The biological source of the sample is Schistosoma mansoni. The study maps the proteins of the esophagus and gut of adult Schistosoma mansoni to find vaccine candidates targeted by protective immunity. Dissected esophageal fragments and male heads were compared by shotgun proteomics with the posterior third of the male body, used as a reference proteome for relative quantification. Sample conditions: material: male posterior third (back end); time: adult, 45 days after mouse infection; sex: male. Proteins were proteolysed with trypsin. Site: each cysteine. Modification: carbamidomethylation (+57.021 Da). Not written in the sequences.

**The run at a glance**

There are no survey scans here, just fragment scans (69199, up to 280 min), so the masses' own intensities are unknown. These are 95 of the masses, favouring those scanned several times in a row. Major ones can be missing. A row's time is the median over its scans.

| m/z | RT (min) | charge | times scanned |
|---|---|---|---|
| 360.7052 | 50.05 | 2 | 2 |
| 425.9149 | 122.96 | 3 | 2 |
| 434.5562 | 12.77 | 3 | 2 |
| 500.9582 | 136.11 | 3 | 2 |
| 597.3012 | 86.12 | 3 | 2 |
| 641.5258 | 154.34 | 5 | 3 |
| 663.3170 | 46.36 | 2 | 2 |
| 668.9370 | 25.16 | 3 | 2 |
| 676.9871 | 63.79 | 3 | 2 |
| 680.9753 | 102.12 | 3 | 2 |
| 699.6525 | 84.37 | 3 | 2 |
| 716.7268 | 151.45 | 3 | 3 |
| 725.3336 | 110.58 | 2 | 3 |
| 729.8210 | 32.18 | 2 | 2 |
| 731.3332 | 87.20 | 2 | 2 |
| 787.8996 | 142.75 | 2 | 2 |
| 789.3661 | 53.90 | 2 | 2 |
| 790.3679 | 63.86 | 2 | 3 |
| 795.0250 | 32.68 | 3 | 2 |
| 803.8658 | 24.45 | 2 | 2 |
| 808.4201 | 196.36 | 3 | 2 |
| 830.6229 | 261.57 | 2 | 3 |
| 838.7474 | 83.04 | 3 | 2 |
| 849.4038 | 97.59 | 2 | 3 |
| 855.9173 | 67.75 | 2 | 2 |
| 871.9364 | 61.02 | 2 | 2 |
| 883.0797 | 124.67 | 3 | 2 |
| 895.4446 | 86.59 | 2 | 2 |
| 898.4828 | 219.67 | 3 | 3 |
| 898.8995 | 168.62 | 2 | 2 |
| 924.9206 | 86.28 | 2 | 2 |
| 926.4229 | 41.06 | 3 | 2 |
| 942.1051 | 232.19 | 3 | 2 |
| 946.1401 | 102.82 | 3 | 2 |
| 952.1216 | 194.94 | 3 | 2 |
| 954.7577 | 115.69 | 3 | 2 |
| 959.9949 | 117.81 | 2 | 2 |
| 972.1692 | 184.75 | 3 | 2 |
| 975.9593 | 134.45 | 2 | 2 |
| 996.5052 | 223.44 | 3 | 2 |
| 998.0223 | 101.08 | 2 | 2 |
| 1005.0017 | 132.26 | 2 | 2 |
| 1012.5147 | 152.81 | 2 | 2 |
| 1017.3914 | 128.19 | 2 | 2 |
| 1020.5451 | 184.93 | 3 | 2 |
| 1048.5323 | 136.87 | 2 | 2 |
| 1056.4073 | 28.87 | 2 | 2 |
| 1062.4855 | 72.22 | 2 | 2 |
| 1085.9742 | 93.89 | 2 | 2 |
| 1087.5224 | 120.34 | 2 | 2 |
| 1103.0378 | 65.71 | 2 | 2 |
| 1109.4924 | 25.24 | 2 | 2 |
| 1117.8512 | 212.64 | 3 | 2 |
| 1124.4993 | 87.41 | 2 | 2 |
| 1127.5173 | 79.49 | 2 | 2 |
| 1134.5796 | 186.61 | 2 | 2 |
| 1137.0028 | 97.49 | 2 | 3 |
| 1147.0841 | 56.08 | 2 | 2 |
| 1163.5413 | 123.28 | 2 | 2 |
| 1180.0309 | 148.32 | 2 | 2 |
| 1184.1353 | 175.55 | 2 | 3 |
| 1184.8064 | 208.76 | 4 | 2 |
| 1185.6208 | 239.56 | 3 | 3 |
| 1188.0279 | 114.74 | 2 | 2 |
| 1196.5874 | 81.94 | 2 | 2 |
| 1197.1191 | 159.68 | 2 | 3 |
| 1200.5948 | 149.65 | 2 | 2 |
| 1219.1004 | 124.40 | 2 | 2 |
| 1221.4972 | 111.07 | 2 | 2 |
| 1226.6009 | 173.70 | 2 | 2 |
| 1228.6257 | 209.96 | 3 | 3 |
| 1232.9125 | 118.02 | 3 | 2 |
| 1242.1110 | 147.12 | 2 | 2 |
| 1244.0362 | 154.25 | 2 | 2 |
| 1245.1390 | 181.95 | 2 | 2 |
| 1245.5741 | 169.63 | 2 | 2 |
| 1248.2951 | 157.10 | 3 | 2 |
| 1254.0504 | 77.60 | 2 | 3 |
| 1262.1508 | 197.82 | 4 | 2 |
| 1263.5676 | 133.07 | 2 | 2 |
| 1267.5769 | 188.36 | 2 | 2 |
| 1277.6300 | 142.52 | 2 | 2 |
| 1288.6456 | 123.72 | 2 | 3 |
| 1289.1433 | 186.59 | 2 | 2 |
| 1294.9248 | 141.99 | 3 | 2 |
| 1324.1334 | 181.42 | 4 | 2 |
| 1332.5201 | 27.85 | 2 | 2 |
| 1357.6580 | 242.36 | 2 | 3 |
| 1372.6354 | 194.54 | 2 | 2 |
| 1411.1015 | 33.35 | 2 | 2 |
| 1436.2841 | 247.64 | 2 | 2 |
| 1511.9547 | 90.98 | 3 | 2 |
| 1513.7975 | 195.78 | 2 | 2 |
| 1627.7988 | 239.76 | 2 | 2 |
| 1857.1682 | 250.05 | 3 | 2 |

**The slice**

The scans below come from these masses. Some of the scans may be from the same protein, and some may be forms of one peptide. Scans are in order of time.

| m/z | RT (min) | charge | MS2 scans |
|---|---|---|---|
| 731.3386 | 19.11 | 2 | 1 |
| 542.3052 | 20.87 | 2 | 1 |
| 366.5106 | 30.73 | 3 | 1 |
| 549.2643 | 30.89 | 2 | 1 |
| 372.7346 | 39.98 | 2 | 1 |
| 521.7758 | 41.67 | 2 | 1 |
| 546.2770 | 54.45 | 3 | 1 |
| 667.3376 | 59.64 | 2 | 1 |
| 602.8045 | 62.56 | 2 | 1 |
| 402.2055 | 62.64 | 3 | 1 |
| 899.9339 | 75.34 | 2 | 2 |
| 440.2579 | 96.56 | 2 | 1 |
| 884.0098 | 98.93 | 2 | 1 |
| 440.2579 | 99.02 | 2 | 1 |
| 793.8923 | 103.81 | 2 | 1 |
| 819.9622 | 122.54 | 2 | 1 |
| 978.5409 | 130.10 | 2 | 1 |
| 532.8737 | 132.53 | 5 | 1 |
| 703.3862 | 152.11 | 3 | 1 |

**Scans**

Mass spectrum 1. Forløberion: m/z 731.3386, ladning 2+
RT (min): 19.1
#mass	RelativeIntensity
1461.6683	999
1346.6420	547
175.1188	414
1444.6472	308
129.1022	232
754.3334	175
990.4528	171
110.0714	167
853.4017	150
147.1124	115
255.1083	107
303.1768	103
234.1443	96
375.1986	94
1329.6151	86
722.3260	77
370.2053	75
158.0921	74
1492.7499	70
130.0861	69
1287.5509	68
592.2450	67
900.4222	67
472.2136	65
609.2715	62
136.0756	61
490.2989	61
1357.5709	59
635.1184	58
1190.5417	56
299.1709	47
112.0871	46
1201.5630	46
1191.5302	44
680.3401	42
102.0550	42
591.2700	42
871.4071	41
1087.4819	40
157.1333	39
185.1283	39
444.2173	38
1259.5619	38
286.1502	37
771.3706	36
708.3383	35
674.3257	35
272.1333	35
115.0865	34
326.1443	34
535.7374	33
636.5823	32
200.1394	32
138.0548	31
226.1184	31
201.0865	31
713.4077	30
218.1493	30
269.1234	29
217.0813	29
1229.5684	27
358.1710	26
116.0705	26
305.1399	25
Plausible peptides:
1) DRAEHVYSEAER, probability 99%
Peaks accounted for:
  102.06 imm E
  110.07 imm H
  112.09 imm R-17
  136.08 imm Y
  158.09 y1-17
  175.12 y1
  201.09 int AE
  217.08 int SE
  255.11 b2-17
  272.13 b2
  286.15 y2-18
  326.14 b3-17
  358.17 y3-17
  375.20 y3
  444.22 a4
  472.21 b4
  535.74 b9-17^2+
  591.27 y5
  592.25 b5-17
  609.27 b5
  680.34 a6
  708.34 b6
  722.33 p-18^2+
  754.33 y6
  853.40 y7
  871.41 b7
  990.45 y8
  1087.48 b9
  1190.54 y10
  1259.56 a11
  1287.55 b11
  1329.62 y11-17
  1346.64 y11
  1461.67 p

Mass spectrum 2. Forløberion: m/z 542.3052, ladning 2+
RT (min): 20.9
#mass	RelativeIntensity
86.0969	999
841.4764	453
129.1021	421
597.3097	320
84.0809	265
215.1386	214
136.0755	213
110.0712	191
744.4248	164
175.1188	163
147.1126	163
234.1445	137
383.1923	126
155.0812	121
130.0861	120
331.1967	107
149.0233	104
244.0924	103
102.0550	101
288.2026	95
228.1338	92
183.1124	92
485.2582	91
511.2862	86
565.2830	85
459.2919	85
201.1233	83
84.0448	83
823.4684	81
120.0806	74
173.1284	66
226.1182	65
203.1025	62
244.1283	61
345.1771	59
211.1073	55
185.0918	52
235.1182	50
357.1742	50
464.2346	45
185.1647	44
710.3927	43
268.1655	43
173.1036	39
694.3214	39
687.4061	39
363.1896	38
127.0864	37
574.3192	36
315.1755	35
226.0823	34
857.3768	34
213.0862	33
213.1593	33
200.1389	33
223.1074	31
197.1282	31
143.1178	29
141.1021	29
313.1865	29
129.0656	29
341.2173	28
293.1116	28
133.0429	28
Plausible peptides:
1) LEPGLDKPSK, probability 99%
Peaks accounted for:
  84.04 imm E-18
  84.08 imm K-17
  86.10 imm L/I
  102.06 imm E
  129.10 y1-18
  130.09 y1-17
  147.11 y1
  215.14 a2
  234.14 y2
  268.17 int PGL
  313.19 y3-18
  331.20 y3
  383.19 int PGLD
  459.29 y4
  511.29 int PGLDK
  574.32 y5
  687.41 y6
  744.42 y7
  823.47 y8-18
  841.48 y8
Probably mixed in: LNYETTESK (2+), giving b2 228.13, y3 363.19, y4 464.23, y5 565.28, y6 694.32

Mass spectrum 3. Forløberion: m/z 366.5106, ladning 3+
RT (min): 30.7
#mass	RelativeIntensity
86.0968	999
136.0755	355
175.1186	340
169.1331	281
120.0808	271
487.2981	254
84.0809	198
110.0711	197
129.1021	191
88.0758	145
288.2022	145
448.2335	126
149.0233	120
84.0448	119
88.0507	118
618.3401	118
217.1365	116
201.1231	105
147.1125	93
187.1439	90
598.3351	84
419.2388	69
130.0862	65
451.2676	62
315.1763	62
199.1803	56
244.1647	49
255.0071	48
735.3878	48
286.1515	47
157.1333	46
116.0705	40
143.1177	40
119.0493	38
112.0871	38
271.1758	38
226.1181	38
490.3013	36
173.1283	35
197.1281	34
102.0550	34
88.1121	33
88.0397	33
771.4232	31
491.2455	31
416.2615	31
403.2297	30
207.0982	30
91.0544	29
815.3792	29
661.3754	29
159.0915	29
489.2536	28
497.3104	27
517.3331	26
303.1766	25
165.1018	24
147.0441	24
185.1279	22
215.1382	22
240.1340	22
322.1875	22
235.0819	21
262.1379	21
Plausible peptides:
1) TM(+15.99)NHFYLR, probability 99%
Peaks accounted for:
  86.10 imm L/I
  110.07 imm H
  112.09 imm R-17
  120.08 imm F
  136.08 imm Y
  175.12 y1
  271.18 y2-17
  288.20 y2
  451.27 y3
  598.34 y4
  735.39 y5

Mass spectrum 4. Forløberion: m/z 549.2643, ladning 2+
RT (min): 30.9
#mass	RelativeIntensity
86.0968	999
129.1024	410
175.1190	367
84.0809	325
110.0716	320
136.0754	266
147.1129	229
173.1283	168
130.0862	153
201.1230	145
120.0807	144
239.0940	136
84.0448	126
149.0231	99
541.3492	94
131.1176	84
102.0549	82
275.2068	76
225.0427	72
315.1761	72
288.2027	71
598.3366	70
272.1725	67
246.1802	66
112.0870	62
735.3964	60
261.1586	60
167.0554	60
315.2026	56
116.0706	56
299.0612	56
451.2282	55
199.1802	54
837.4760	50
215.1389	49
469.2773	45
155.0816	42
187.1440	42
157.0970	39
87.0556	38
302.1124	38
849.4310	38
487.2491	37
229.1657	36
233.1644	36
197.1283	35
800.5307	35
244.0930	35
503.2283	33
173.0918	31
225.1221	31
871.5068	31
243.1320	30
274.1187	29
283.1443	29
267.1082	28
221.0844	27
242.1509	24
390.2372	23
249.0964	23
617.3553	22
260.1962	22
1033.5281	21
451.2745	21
Same neutral mass as scan 3, in a different charge state and at about the same time. The peaks in common include that scan's y1, y2, y3, y4 and y5.
Plausible peptides:
1) TM(+15.99)NHFYLR, probability 99%
Peaks accounted for:
  86.10 imm L/I
  87.06 imm N
  110.07 imm H
  112.09 imm R-17
  120.08 imm F
  136.08 imm Y
  175.12 y1
  288.20 y2
  451.27 y3
  598.34 y4
  735.40 y5
  849.43 y6

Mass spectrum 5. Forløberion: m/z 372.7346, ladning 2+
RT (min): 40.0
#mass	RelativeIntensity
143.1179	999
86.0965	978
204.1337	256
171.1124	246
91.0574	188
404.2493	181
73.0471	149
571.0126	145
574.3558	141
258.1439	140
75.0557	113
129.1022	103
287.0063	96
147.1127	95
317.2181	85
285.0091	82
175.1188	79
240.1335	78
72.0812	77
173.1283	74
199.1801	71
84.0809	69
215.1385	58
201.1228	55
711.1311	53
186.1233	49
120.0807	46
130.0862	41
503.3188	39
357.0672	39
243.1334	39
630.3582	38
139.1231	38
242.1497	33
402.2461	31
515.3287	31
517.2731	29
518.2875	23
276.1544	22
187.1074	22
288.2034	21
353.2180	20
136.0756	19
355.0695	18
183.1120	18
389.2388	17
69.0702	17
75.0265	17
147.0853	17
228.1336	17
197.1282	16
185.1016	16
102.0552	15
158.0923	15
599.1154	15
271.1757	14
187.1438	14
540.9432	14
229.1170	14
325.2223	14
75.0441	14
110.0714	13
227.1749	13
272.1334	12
Plausible peptides:
1) GIAVSLGK, probability 99%
Peaks accounted for:
  72.08 imm V
  84.08 imm K-17
  86.10 imm L/I
  129.10 y1-18
  130.09 y1-17
  143.12 a2
  147.11 y1
  171.11 b2
  173.13 int SL-28
  183.11 int SL-18
  186.12 y2-18
  187.11 y2-17
  201.12 int SL
  204.13 y2
  240.13 int AVS-18
  242.15 b3
  258.14 int AVS
  317.22 y3
  404.25 y4
  503.32 y5
  574.36 y6

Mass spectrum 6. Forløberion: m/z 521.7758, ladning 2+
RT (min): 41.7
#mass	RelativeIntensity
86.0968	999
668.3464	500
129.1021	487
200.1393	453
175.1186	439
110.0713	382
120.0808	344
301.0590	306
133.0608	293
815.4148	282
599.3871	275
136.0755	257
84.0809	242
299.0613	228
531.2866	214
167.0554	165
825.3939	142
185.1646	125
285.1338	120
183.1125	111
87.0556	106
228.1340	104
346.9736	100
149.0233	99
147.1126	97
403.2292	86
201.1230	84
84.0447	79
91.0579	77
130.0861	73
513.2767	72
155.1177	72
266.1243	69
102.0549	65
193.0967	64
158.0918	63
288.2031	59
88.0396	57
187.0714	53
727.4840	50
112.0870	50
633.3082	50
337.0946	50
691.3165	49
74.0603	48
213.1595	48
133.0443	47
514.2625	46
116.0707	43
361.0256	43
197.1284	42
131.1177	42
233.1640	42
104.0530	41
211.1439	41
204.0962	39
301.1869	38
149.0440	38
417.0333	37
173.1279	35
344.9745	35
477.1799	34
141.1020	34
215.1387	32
Plausible peptides:
1) NLFHQIDR, probability 99%
Peaks accounted for:
  84.04 imm Q-17
  86.10 imm L/I
  87.06 a1
  88.04 imm D
  110.07 imm H
  112.09 imm R-17
  120.08 imm F
  158.09 y1-17
  175.12 y1
  200.14 a2
  228.13 b2
  266.12 int HQ
  285.13 int FH
  403.23 y3
  513.28 y4-18
  514.26 y4-17
  531.29 y4
  668.35 y5
  815.41 y6

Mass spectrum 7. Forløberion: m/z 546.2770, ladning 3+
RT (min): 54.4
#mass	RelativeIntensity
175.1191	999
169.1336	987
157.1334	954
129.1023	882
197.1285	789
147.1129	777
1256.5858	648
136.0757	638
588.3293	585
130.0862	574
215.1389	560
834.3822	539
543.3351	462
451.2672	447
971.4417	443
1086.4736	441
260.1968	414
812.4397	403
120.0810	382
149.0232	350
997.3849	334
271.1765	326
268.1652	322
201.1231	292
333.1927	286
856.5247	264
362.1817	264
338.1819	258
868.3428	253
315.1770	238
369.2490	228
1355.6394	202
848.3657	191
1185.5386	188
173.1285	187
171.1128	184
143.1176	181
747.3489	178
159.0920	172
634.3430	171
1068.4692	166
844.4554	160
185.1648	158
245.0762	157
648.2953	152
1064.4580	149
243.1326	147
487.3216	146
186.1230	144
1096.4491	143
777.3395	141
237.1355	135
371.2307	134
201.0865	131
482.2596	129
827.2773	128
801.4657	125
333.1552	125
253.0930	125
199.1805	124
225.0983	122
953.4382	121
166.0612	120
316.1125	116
Plausible peptides:
1) AIPVAVDHSNEDEIK, probability 99%
Peaks accounted for:
  129.10 y1-18
  130.09 y1-17
  147.11 y1
  157.13 a2
  260.20 y2
  268.17 int PVA
  371.23 y3-18
  482.26 int PVAVD
  747.35 y6
  834.38 y7
  953.44 y8-18
  971.44 y8
  1068.47 y9-18
  1086.47 y9
  1185.54 y10
  1256.59 y11
  1355.64 y12

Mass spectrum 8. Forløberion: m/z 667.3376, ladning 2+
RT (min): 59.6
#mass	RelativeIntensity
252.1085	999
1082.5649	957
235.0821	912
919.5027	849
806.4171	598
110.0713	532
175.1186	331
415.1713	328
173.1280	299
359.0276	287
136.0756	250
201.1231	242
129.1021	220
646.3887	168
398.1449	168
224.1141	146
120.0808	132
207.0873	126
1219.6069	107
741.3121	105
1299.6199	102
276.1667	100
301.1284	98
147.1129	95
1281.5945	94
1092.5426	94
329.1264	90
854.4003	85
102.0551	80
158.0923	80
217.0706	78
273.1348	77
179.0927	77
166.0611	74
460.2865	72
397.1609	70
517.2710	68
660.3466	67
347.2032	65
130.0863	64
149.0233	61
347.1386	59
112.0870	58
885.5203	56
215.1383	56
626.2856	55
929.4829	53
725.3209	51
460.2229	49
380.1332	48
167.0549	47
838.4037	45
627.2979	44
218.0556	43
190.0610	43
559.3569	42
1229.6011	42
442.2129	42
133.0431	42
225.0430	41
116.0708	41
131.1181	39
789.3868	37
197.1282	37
Plausible peptides:
1) NHYICSVLATR, probability 99%
Peaks accounted for:
  110.07 imm H
  112.09 imm R-17
  133.04 imm C(cam)
  136.08 imm Y
  158.09 y1-17
  175.12 y1
  224.11 a2
  235.08 b2-17
  252.11 b2
  273.13 int HY-28
  276.17 y2
  301.13 int HY
  329.13 int CSV-18
  347.14 int CSV
  347.20 y3
  397.16 b3-18
  398.14 b3-17
  415.17 b3
  460.22 int ICSV
  460.29 y4
  559.36 y5
  646.39 y6
  789.39 y7-17
  806.42 y7
  919.50 y8
  1082.56 y9

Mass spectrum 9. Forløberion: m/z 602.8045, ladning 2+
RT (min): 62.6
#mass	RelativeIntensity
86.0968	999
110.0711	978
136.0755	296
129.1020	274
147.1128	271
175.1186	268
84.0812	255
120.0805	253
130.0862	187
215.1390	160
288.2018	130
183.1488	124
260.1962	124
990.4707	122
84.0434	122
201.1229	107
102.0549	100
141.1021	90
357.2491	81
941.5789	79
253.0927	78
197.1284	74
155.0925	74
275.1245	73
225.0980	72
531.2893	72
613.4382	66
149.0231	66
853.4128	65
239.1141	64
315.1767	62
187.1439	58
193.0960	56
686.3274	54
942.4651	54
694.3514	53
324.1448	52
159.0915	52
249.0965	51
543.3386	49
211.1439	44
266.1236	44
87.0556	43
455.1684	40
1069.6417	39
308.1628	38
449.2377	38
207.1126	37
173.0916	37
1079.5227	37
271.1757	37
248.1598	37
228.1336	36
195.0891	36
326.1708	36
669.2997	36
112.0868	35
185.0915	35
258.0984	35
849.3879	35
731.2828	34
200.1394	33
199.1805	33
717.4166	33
Plausible peptides:
1) LTHDMAFELK, probability 99%
Peaks accounted for:
  84.04 imm E-18
  84.08 imm K-17
  86.10 imm L/I
  102.05 imm E
  110.07 imm H
  120.08 imm F
  129.10 y1-18
  130.09 y1-17
  147.11 y1
  187.14 a2
  197.13 b2-18
  215.14 b2
  225.10 int HD-28
  239.11 int TH
  253.09 int HD
  260.20 y2
  455.17 int HDMA
  669.30 b6
  853.41 y7
  990.47 y8

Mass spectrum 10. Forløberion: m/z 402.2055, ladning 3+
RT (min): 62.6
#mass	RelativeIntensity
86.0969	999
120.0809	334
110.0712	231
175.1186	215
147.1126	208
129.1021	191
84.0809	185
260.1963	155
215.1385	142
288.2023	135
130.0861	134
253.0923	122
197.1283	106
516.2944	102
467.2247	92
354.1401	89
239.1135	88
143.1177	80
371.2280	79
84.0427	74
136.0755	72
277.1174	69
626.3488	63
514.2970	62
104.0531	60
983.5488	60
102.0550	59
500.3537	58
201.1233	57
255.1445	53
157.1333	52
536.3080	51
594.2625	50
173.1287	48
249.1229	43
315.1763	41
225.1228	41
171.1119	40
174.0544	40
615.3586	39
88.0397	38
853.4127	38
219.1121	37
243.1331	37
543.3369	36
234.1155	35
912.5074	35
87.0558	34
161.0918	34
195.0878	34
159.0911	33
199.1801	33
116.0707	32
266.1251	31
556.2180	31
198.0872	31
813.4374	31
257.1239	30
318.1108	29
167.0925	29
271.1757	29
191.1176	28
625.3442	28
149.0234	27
Same neutral mass as scan 9, in a different charge state and at about the same time. Shared peaks include scan 9's b2, y1, y2 and y7.
Plausible peptides:
1) LTHDMAFELK, probability 99%
Peaks accounted for:
  84.08 imm K-17
  86.10 imm L/I
  88.04 imm D
  102.06 imm E
  104.05 imm M
  110.07 imm H
  120.08 imm F
  129.10 y1-18
  130.09 y1-17
  147.11 y1
  191.12 int AF-28
  197.13 b2-18
  215.14 b2
  219.11 int AF
  225.12 int EL-18
  234.12 b4^2+
  239.11 int TH
  243.13 int EL
  249.12 int FE-28
  253.09 int HD
  260.20 y2
  277.12 int FE
  318.11 int DMA
  354.14 int THD
  371.23 y3-18
  467.22 b4
  536.31 y4
  853.41 y7

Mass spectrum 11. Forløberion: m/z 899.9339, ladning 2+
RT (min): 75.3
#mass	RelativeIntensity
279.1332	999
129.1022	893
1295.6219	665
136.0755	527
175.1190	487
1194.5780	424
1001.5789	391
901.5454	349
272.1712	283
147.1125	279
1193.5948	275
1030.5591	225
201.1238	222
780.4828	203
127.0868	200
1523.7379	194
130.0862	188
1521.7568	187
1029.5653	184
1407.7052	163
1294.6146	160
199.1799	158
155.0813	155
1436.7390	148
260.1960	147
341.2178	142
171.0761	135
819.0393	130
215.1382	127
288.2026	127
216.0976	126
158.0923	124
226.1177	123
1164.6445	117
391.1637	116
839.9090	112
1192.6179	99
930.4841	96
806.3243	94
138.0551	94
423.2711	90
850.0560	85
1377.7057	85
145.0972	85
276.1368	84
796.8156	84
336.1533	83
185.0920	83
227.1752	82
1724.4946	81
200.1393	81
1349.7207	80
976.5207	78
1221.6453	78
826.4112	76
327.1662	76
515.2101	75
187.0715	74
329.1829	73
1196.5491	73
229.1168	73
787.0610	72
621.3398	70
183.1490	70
Plausible peptides:
1) M(+15.99)KDITGCVCLVTGATR at M+1, probability 80%
Peaks accounted for:
  158.09 y1-17
  175.12 y1
  276.14 b2
  327.17 b3-64
  391.16 b3
  976.52 y9
  1294.61 y12
  1295.62 y12 isotope
  1407.71 y13

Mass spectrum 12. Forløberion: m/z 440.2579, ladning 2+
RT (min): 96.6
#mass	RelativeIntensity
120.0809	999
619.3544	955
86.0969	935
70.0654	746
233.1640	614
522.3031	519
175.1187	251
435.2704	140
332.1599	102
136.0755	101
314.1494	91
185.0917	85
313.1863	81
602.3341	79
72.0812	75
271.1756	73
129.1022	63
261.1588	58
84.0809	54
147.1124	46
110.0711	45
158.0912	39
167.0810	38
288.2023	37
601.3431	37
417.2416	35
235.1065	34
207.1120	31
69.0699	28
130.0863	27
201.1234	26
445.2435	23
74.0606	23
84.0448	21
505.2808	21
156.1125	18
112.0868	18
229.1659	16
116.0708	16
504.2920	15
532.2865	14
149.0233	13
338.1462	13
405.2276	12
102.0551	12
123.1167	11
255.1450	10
Plausible peptides:
1) FIPSFIR, probability 98%
Peaks accounted for:
  70.07 imm P
  86.10 imm L/I
  112.09 imm R-17
  120.08 imm F
  158.09 y1-17
  167.08 int PS-18
  175.12 y1
  185.09 int PS
  207.11 int SF-28
  233.16 a2
  235.11 int SF
  261.16 b2
  271.18 y2-17
  288.20 y2
  314.15 int PSF-18
  332.16 int PSF
  435.27 y3
  445.24 b4
  504.29 y4-18
  505.28 y4-17
  522.30 y4
  601.34 y5-18
  602.33 y5-17
  619.35 y5

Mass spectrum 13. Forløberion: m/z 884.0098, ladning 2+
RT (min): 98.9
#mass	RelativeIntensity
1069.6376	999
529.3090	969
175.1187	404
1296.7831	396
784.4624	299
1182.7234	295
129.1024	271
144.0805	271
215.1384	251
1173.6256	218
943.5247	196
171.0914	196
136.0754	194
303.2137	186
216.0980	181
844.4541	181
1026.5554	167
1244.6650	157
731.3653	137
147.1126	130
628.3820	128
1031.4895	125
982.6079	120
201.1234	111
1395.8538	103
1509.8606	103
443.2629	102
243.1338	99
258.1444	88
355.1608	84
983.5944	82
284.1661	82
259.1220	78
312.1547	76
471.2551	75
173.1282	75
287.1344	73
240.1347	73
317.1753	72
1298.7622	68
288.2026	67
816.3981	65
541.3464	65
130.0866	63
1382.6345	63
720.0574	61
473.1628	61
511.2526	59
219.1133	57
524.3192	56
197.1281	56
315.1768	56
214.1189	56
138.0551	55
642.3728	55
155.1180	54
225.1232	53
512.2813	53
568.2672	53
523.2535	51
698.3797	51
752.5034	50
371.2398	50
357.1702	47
Plausible peptides:
1) KENVNISVVGVSPGLVR, probability 99%
Peaks accounted for:
  175.12 y1
  240.13 b2-18
  258.14 b2
  355.16 b3-17
  443.26 a4
  471.26 b4
  512.28 b10-17^2+
  524.32 y5-17
  541.35 y5
  568.27 b5-17
  628.38 y6
  698.38 b6
  784.46 y8
  982.61 y10
  1069.64 y11
  1182.72 y12
  1296.78 y13
  1395.85 y14
  1509.86 y15
Probably mixed in: EISQAFM(+15.99)VLSDPEKR (2+), giving b2 243.13, y2 303.21, y4 529.31, y6 731.37, y7 844.45, y8 943.52

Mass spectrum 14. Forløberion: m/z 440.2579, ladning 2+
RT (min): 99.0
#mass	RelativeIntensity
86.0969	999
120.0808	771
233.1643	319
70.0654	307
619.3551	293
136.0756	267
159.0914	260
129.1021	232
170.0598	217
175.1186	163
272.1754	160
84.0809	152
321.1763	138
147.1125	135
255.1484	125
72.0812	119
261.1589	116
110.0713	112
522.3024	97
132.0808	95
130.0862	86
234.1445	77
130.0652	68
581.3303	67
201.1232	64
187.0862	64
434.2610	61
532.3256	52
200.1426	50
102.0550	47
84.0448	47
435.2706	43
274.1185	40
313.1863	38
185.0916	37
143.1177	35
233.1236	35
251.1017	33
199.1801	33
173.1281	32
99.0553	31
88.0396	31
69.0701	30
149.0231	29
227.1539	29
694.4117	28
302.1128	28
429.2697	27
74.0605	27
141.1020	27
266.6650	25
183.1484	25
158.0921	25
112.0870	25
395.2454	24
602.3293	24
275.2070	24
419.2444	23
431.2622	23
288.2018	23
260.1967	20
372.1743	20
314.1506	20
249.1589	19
Same precursor as scan 12, but 2 min later. Shared peaks include scan 12's b2, y1, y2, y3, y4 and y5.
Plausible peptides:
1) FIPSFIR, probability 85%
2) FLSPIFR, probability 15%
The fragments do not clearly separate these candidates.
Peaks accounted for (first sequence):
  70.07 imm P
  86.10 imm L/I
  112.09 imm R-17
  120.08 imm F
  158.09 y1-17
  175.12 y1
  185.09 int PS
  233.16 a2
  261.16 b2
  288.20 y2
  435.27 y3
  522.30 y4
  602.33 y5-17
  619.36 y5

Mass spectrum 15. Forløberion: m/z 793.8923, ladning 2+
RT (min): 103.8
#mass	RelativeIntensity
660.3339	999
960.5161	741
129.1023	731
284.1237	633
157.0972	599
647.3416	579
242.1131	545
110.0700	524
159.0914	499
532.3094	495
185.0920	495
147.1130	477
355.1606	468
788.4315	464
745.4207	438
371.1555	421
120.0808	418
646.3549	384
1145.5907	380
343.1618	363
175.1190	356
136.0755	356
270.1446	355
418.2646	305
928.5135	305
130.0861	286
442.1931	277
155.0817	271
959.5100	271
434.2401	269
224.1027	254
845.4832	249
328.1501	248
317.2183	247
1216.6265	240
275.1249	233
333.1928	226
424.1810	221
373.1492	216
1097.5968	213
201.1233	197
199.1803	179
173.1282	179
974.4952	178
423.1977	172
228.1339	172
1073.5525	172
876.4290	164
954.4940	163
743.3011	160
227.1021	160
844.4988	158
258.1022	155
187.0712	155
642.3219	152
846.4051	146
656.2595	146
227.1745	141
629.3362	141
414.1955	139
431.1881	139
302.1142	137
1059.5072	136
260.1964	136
Plausible peptides:
1) SPGEAWDVVNNTGLK, probability 99%
Peaks accounted for:
  129.10 y1-18
  130.09 y1-17
  147.11 y1
  157.10 a2
  159.09 imm W
  185.09 b2
  224.10 b3-18
  242.11 b3
  260.20 y2
  284.12 int PGE
  317.22 y3
  343.16 a4
  355.16 int PGEA
  371.16 b4
  373.15 int AWD
  414.20 a5
  418.26 y4
  424.18 b5-18
  442.19 b5
  532.31 y5
  646.35 y6
  743.30 b7
  745.42 y7
  959.51 y9
  1145.59 y10
  1216.63 y11

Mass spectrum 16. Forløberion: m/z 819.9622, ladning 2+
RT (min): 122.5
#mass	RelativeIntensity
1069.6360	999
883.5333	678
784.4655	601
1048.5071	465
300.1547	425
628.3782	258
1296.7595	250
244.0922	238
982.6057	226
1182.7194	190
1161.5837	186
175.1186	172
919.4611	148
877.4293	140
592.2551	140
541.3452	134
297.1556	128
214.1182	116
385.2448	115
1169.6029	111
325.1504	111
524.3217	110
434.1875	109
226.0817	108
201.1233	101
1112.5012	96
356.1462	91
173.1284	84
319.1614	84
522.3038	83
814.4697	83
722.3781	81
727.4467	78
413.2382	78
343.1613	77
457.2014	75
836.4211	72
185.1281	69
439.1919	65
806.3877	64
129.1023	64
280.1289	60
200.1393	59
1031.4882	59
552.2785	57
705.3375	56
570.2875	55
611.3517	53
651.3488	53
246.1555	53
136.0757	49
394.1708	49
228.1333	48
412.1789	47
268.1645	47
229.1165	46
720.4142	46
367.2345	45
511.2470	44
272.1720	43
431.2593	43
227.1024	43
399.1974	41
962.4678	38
Against scan 13, this peptide measures about 128.10 Da lighter. The peaks in common include scan 13's y1, y5, y6, y8, y10, y11, y12 and y13. Shifted by that mass: scan 13's b4 to 343.16 (b3 here), b6 to 570.29 (b5 here).
Plausible peptides:
1) ENVNISVVGVSPGLVR, probability 99%
Peaks accounted for:
  173.13 int IS-28
  175.12 y1
  200.14 int NI-28
  201.12 int IS
  214.12 int NV
  226.08 b2-18
  228.13 int NI
  244.09 b2
  268.16 int PGL
  325.15 b3-18
  343.16 b3
  367.23 int PGLV
  439.19 b4-18
  457.20 b4
  524.32 y5-17
  541.35 y5
  552.28 b5-18
  570.29 b5
  611.35 y6-17
  628.38 y6
  727.45 y7
  784.47 y8
  883.53 y9
  982.61 y10
  1069.64 y11
  1182.72 y12
  1296.76 y13

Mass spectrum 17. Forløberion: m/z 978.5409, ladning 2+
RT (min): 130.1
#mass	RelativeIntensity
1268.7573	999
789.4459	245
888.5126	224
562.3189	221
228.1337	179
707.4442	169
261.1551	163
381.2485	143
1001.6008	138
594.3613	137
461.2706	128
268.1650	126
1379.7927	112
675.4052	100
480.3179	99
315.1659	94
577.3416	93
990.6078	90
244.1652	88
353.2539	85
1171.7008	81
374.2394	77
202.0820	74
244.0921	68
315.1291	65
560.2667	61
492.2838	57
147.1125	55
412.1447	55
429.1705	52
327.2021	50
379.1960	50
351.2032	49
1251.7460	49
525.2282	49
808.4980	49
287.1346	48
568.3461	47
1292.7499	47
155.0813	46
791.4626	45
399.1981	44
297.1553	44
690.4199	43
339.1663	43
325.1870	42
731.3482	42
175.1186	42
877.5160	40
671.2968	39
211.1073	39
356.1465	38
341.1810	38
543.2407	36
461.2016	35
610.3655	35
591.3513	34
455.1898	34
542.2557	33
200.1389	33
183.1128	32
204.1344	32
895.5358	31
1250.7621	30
Plausible peptides:
1) LNSSSAQPGLIVNITSIGGK, probability 99%
Peaks accounted for:
  147.11 y1
  155.08 int PG
  200.14 a2
  202.08 int NS
  204.13 y2
  211.11 b2-17
  228.13 b2
  261.16 y3
  268.17 int PGL
  287.13 int SAQ
  297.16 b3-18
  315.17 b3
  327.20 int IVN
  374.24 y4
  381.25 int PGLI
  461.27 y5
  480.32 int PGLIV
  542.26 b6-18
  543.24 b6-17
  560.27 b6
  562.32 y6
  594.36 int PGLIVN
  671.30 b7-17
  675.41 y7
  789.45 y8
  888.51 y9
  1001.60 y10
  1171.70 y12
  1268.76 y13
  1379.79 y14-17

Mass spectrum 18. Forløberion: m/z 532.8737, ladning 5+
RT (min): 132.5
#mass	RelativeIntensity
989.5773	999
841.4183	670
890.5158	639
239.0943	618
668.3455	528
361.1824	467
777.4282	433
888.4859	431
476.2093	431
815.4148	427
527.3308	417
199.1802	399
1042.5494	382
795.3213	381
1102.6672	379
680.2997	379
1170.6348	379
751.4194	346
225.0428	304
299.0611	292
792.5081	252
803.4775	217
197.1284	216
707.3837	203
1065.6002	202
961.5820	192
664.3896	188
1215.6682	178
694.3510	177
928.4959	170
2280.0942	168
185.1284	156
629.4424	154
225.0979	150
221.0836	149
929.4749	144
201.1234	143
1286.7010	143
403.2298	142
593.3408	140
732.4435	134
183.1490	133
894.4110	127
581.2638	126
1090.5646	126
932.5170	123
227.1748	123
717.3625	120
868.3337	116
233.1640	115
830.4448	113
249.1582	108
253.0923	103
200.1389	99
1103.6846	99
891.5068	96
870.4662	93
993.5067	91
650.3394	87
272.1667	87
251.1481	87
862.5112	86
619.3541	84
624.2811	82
Compared with scan 6, this peptide measures about 1617.80 Da heavier. Recurring here: that scan's y3, y5 and y6.
Plausible peptides:
1) AIPVAVDHSNEDEIKNLFHQIDR, probability 90%
Peaks accounted for:
  185.13 b2
  403.23 y3
  650.34 y5-18
  668.35 y5
  815.41 y6
  928.50 y7
  1042.55 y8
  1170.63 y9
  2280.09 y19
Probably mixed in: TPLHIGLIADLVHSHPAALR (4+), giving y5 527.33, b6 619.35, y6 664.39, b7 732.44, y7 751.42, y12 1286.70

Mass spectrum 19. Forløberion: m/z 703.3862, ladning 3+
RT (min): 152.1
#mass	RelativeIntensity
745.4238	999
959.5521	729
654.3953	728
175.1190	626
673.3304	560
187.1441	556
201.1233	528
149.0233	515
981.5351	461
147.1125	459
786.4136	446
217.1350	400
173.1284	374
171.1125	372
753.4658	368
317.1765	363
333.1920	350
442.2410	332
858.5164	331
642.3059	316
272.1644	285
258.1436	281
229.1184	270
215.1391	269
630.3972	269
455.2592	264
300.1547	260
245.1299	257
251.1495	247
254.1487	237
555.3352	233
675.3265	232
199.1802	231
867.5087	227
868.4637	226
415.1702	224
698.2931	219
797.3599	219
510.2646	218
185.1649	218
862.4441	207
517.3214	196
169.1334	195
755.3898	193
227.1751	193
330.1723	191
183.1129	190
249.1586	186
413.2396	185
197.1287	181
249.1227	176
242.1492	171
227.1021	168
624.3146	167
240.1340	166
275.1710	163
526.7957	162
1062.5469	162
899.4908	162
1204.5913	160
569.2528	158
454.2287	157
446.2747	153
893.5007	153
Plausible peptides:
1) GRLDIVVNNAYSAVTFIQK, probability 99%
Peaks accounted for:
  147.11 y1
  258.14 y2-17
  275.17 y2
  442.24 b4
  526.80 b10^2+
  555.34 b5
  654.40 b6
  753.47 b7
  867.51 b8
  893.50 y8
  981.54 b9
Probably mixed in: LHPEFPFIEAEVEYACR (3+), giving y1 175.12, b2 251.15, y4 569.25, b5 624.31, y5 698.29, y6 797.36

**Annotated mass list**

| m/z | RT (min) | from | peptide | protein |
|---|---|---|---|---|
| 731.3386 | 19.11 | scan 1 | DRAEHVYSEAER | Galactokinase (A0A3Q0KI55) |
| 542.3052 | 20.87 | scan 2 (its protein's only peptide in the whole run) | LEPGLDKPSK | Putative cationic amino acid transporter (G4VCH8) (rests on one peptide) |
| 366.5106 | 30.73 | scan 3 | TM(+15.99)NHFYLR | Galactokinase (A0A3Q0KI55) |
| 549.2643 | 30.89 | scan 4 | TM(+15.99)NHFYLR | Galactokinase (A0A3Q0KI55) |
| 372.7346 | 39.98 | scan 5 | GIAVSLGK | Dehydrogenase/reductase SDR family member 1 (A0A5K4F1L1) |
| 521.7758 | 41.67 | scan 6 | NLFHQIDR | Dehydrogenase/reductase SDR family member 1 (A0A5K4F1L1) |
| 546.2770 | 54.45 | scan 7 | AIPVAVDHSNEDEIK | Dehydrogenase/reductase SDR family member 1 (A0A5K4F1L1) |
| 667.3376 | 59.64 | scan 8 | NHYICSVLATR | Dehydrogenase/reductase SDR family member 1 (A0A5K4F1L1) |
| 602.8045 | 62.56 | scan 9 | LTHDMAFELK | Dehydrogenase/reductase SDR family member 1 (A0A5K4F1L1) |
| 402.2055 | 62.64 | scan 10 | LTHDMAFELK | Dehydrogenase/reductase SDR family member 1 (A0A5K4F1L1) |
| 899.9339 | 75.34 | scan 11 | M(+15.99)KDITGCVCLVTGATR at M+1 (uncertain) | Dehydrogenase/reductase SDR family member 1 (A0A5K4F1L1), if the peptide is right |
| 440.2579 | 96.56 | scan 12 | FIPSFIR | Dehydrogenase/reductase SDR family member 1 (A0A5K4F1L1) |
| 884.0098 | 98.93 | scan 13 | KENVNISVVGVSPGLVR | Dehydrogenase/reductase SDR family member 1 (A0A5K4F1L1) |
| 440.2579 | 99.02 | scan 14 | FIPSFIR | Dehydrogenase/reductase SDR family member 1 (A0A5K4F1L1) |
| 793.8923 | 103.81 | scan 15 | SPGEAWDVVNNTGLK | Dehydrogenase/reductase SDR family member 1 (A0A5K4F1L1) |
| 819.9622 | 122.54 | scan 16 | ENVNISVVGVSPGLVR | Dehydrogenase/reductase SDR family member 1 (A0A5K4F1L1) |
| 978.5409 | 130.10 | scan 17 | LNSSSAQPGLIVNITSIGGK | Dehydrogenase/reductase SDR family member 1 (A0A5K4F1L1) |
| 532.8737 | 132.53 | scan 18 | AIPVAVDHSNEDEIKNLFHQIDR | Dehydrogenase/reductase SDR family member 1 (A0A5K4F1L1) |
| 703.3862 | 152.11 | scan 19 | GRLDIVVNNAYSAVTFIQK | Dehydrogenase/reductase SDR family member 1 (A0A5K4F1L1) |

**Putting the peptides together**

- Scans 1, 3 and 4: 2 peptides of Galactokinase (A0A3Q0KI55). These scans cover residues 350-369 of its 493 residues.
- Scans 5, 6, 7, 8, 9, 10, 12, 13, 14, 15, 16, 17, 18 and 19: 12 peptides of Dehydrogenase/reductase SDR family member 1 (A0A5K4F1L1). These scans cover residues 21-28, 65-87, 91-109, 122-147, 156-175, 193-219 and 307-313 of its 326 residues. Scan 11 may belong here too.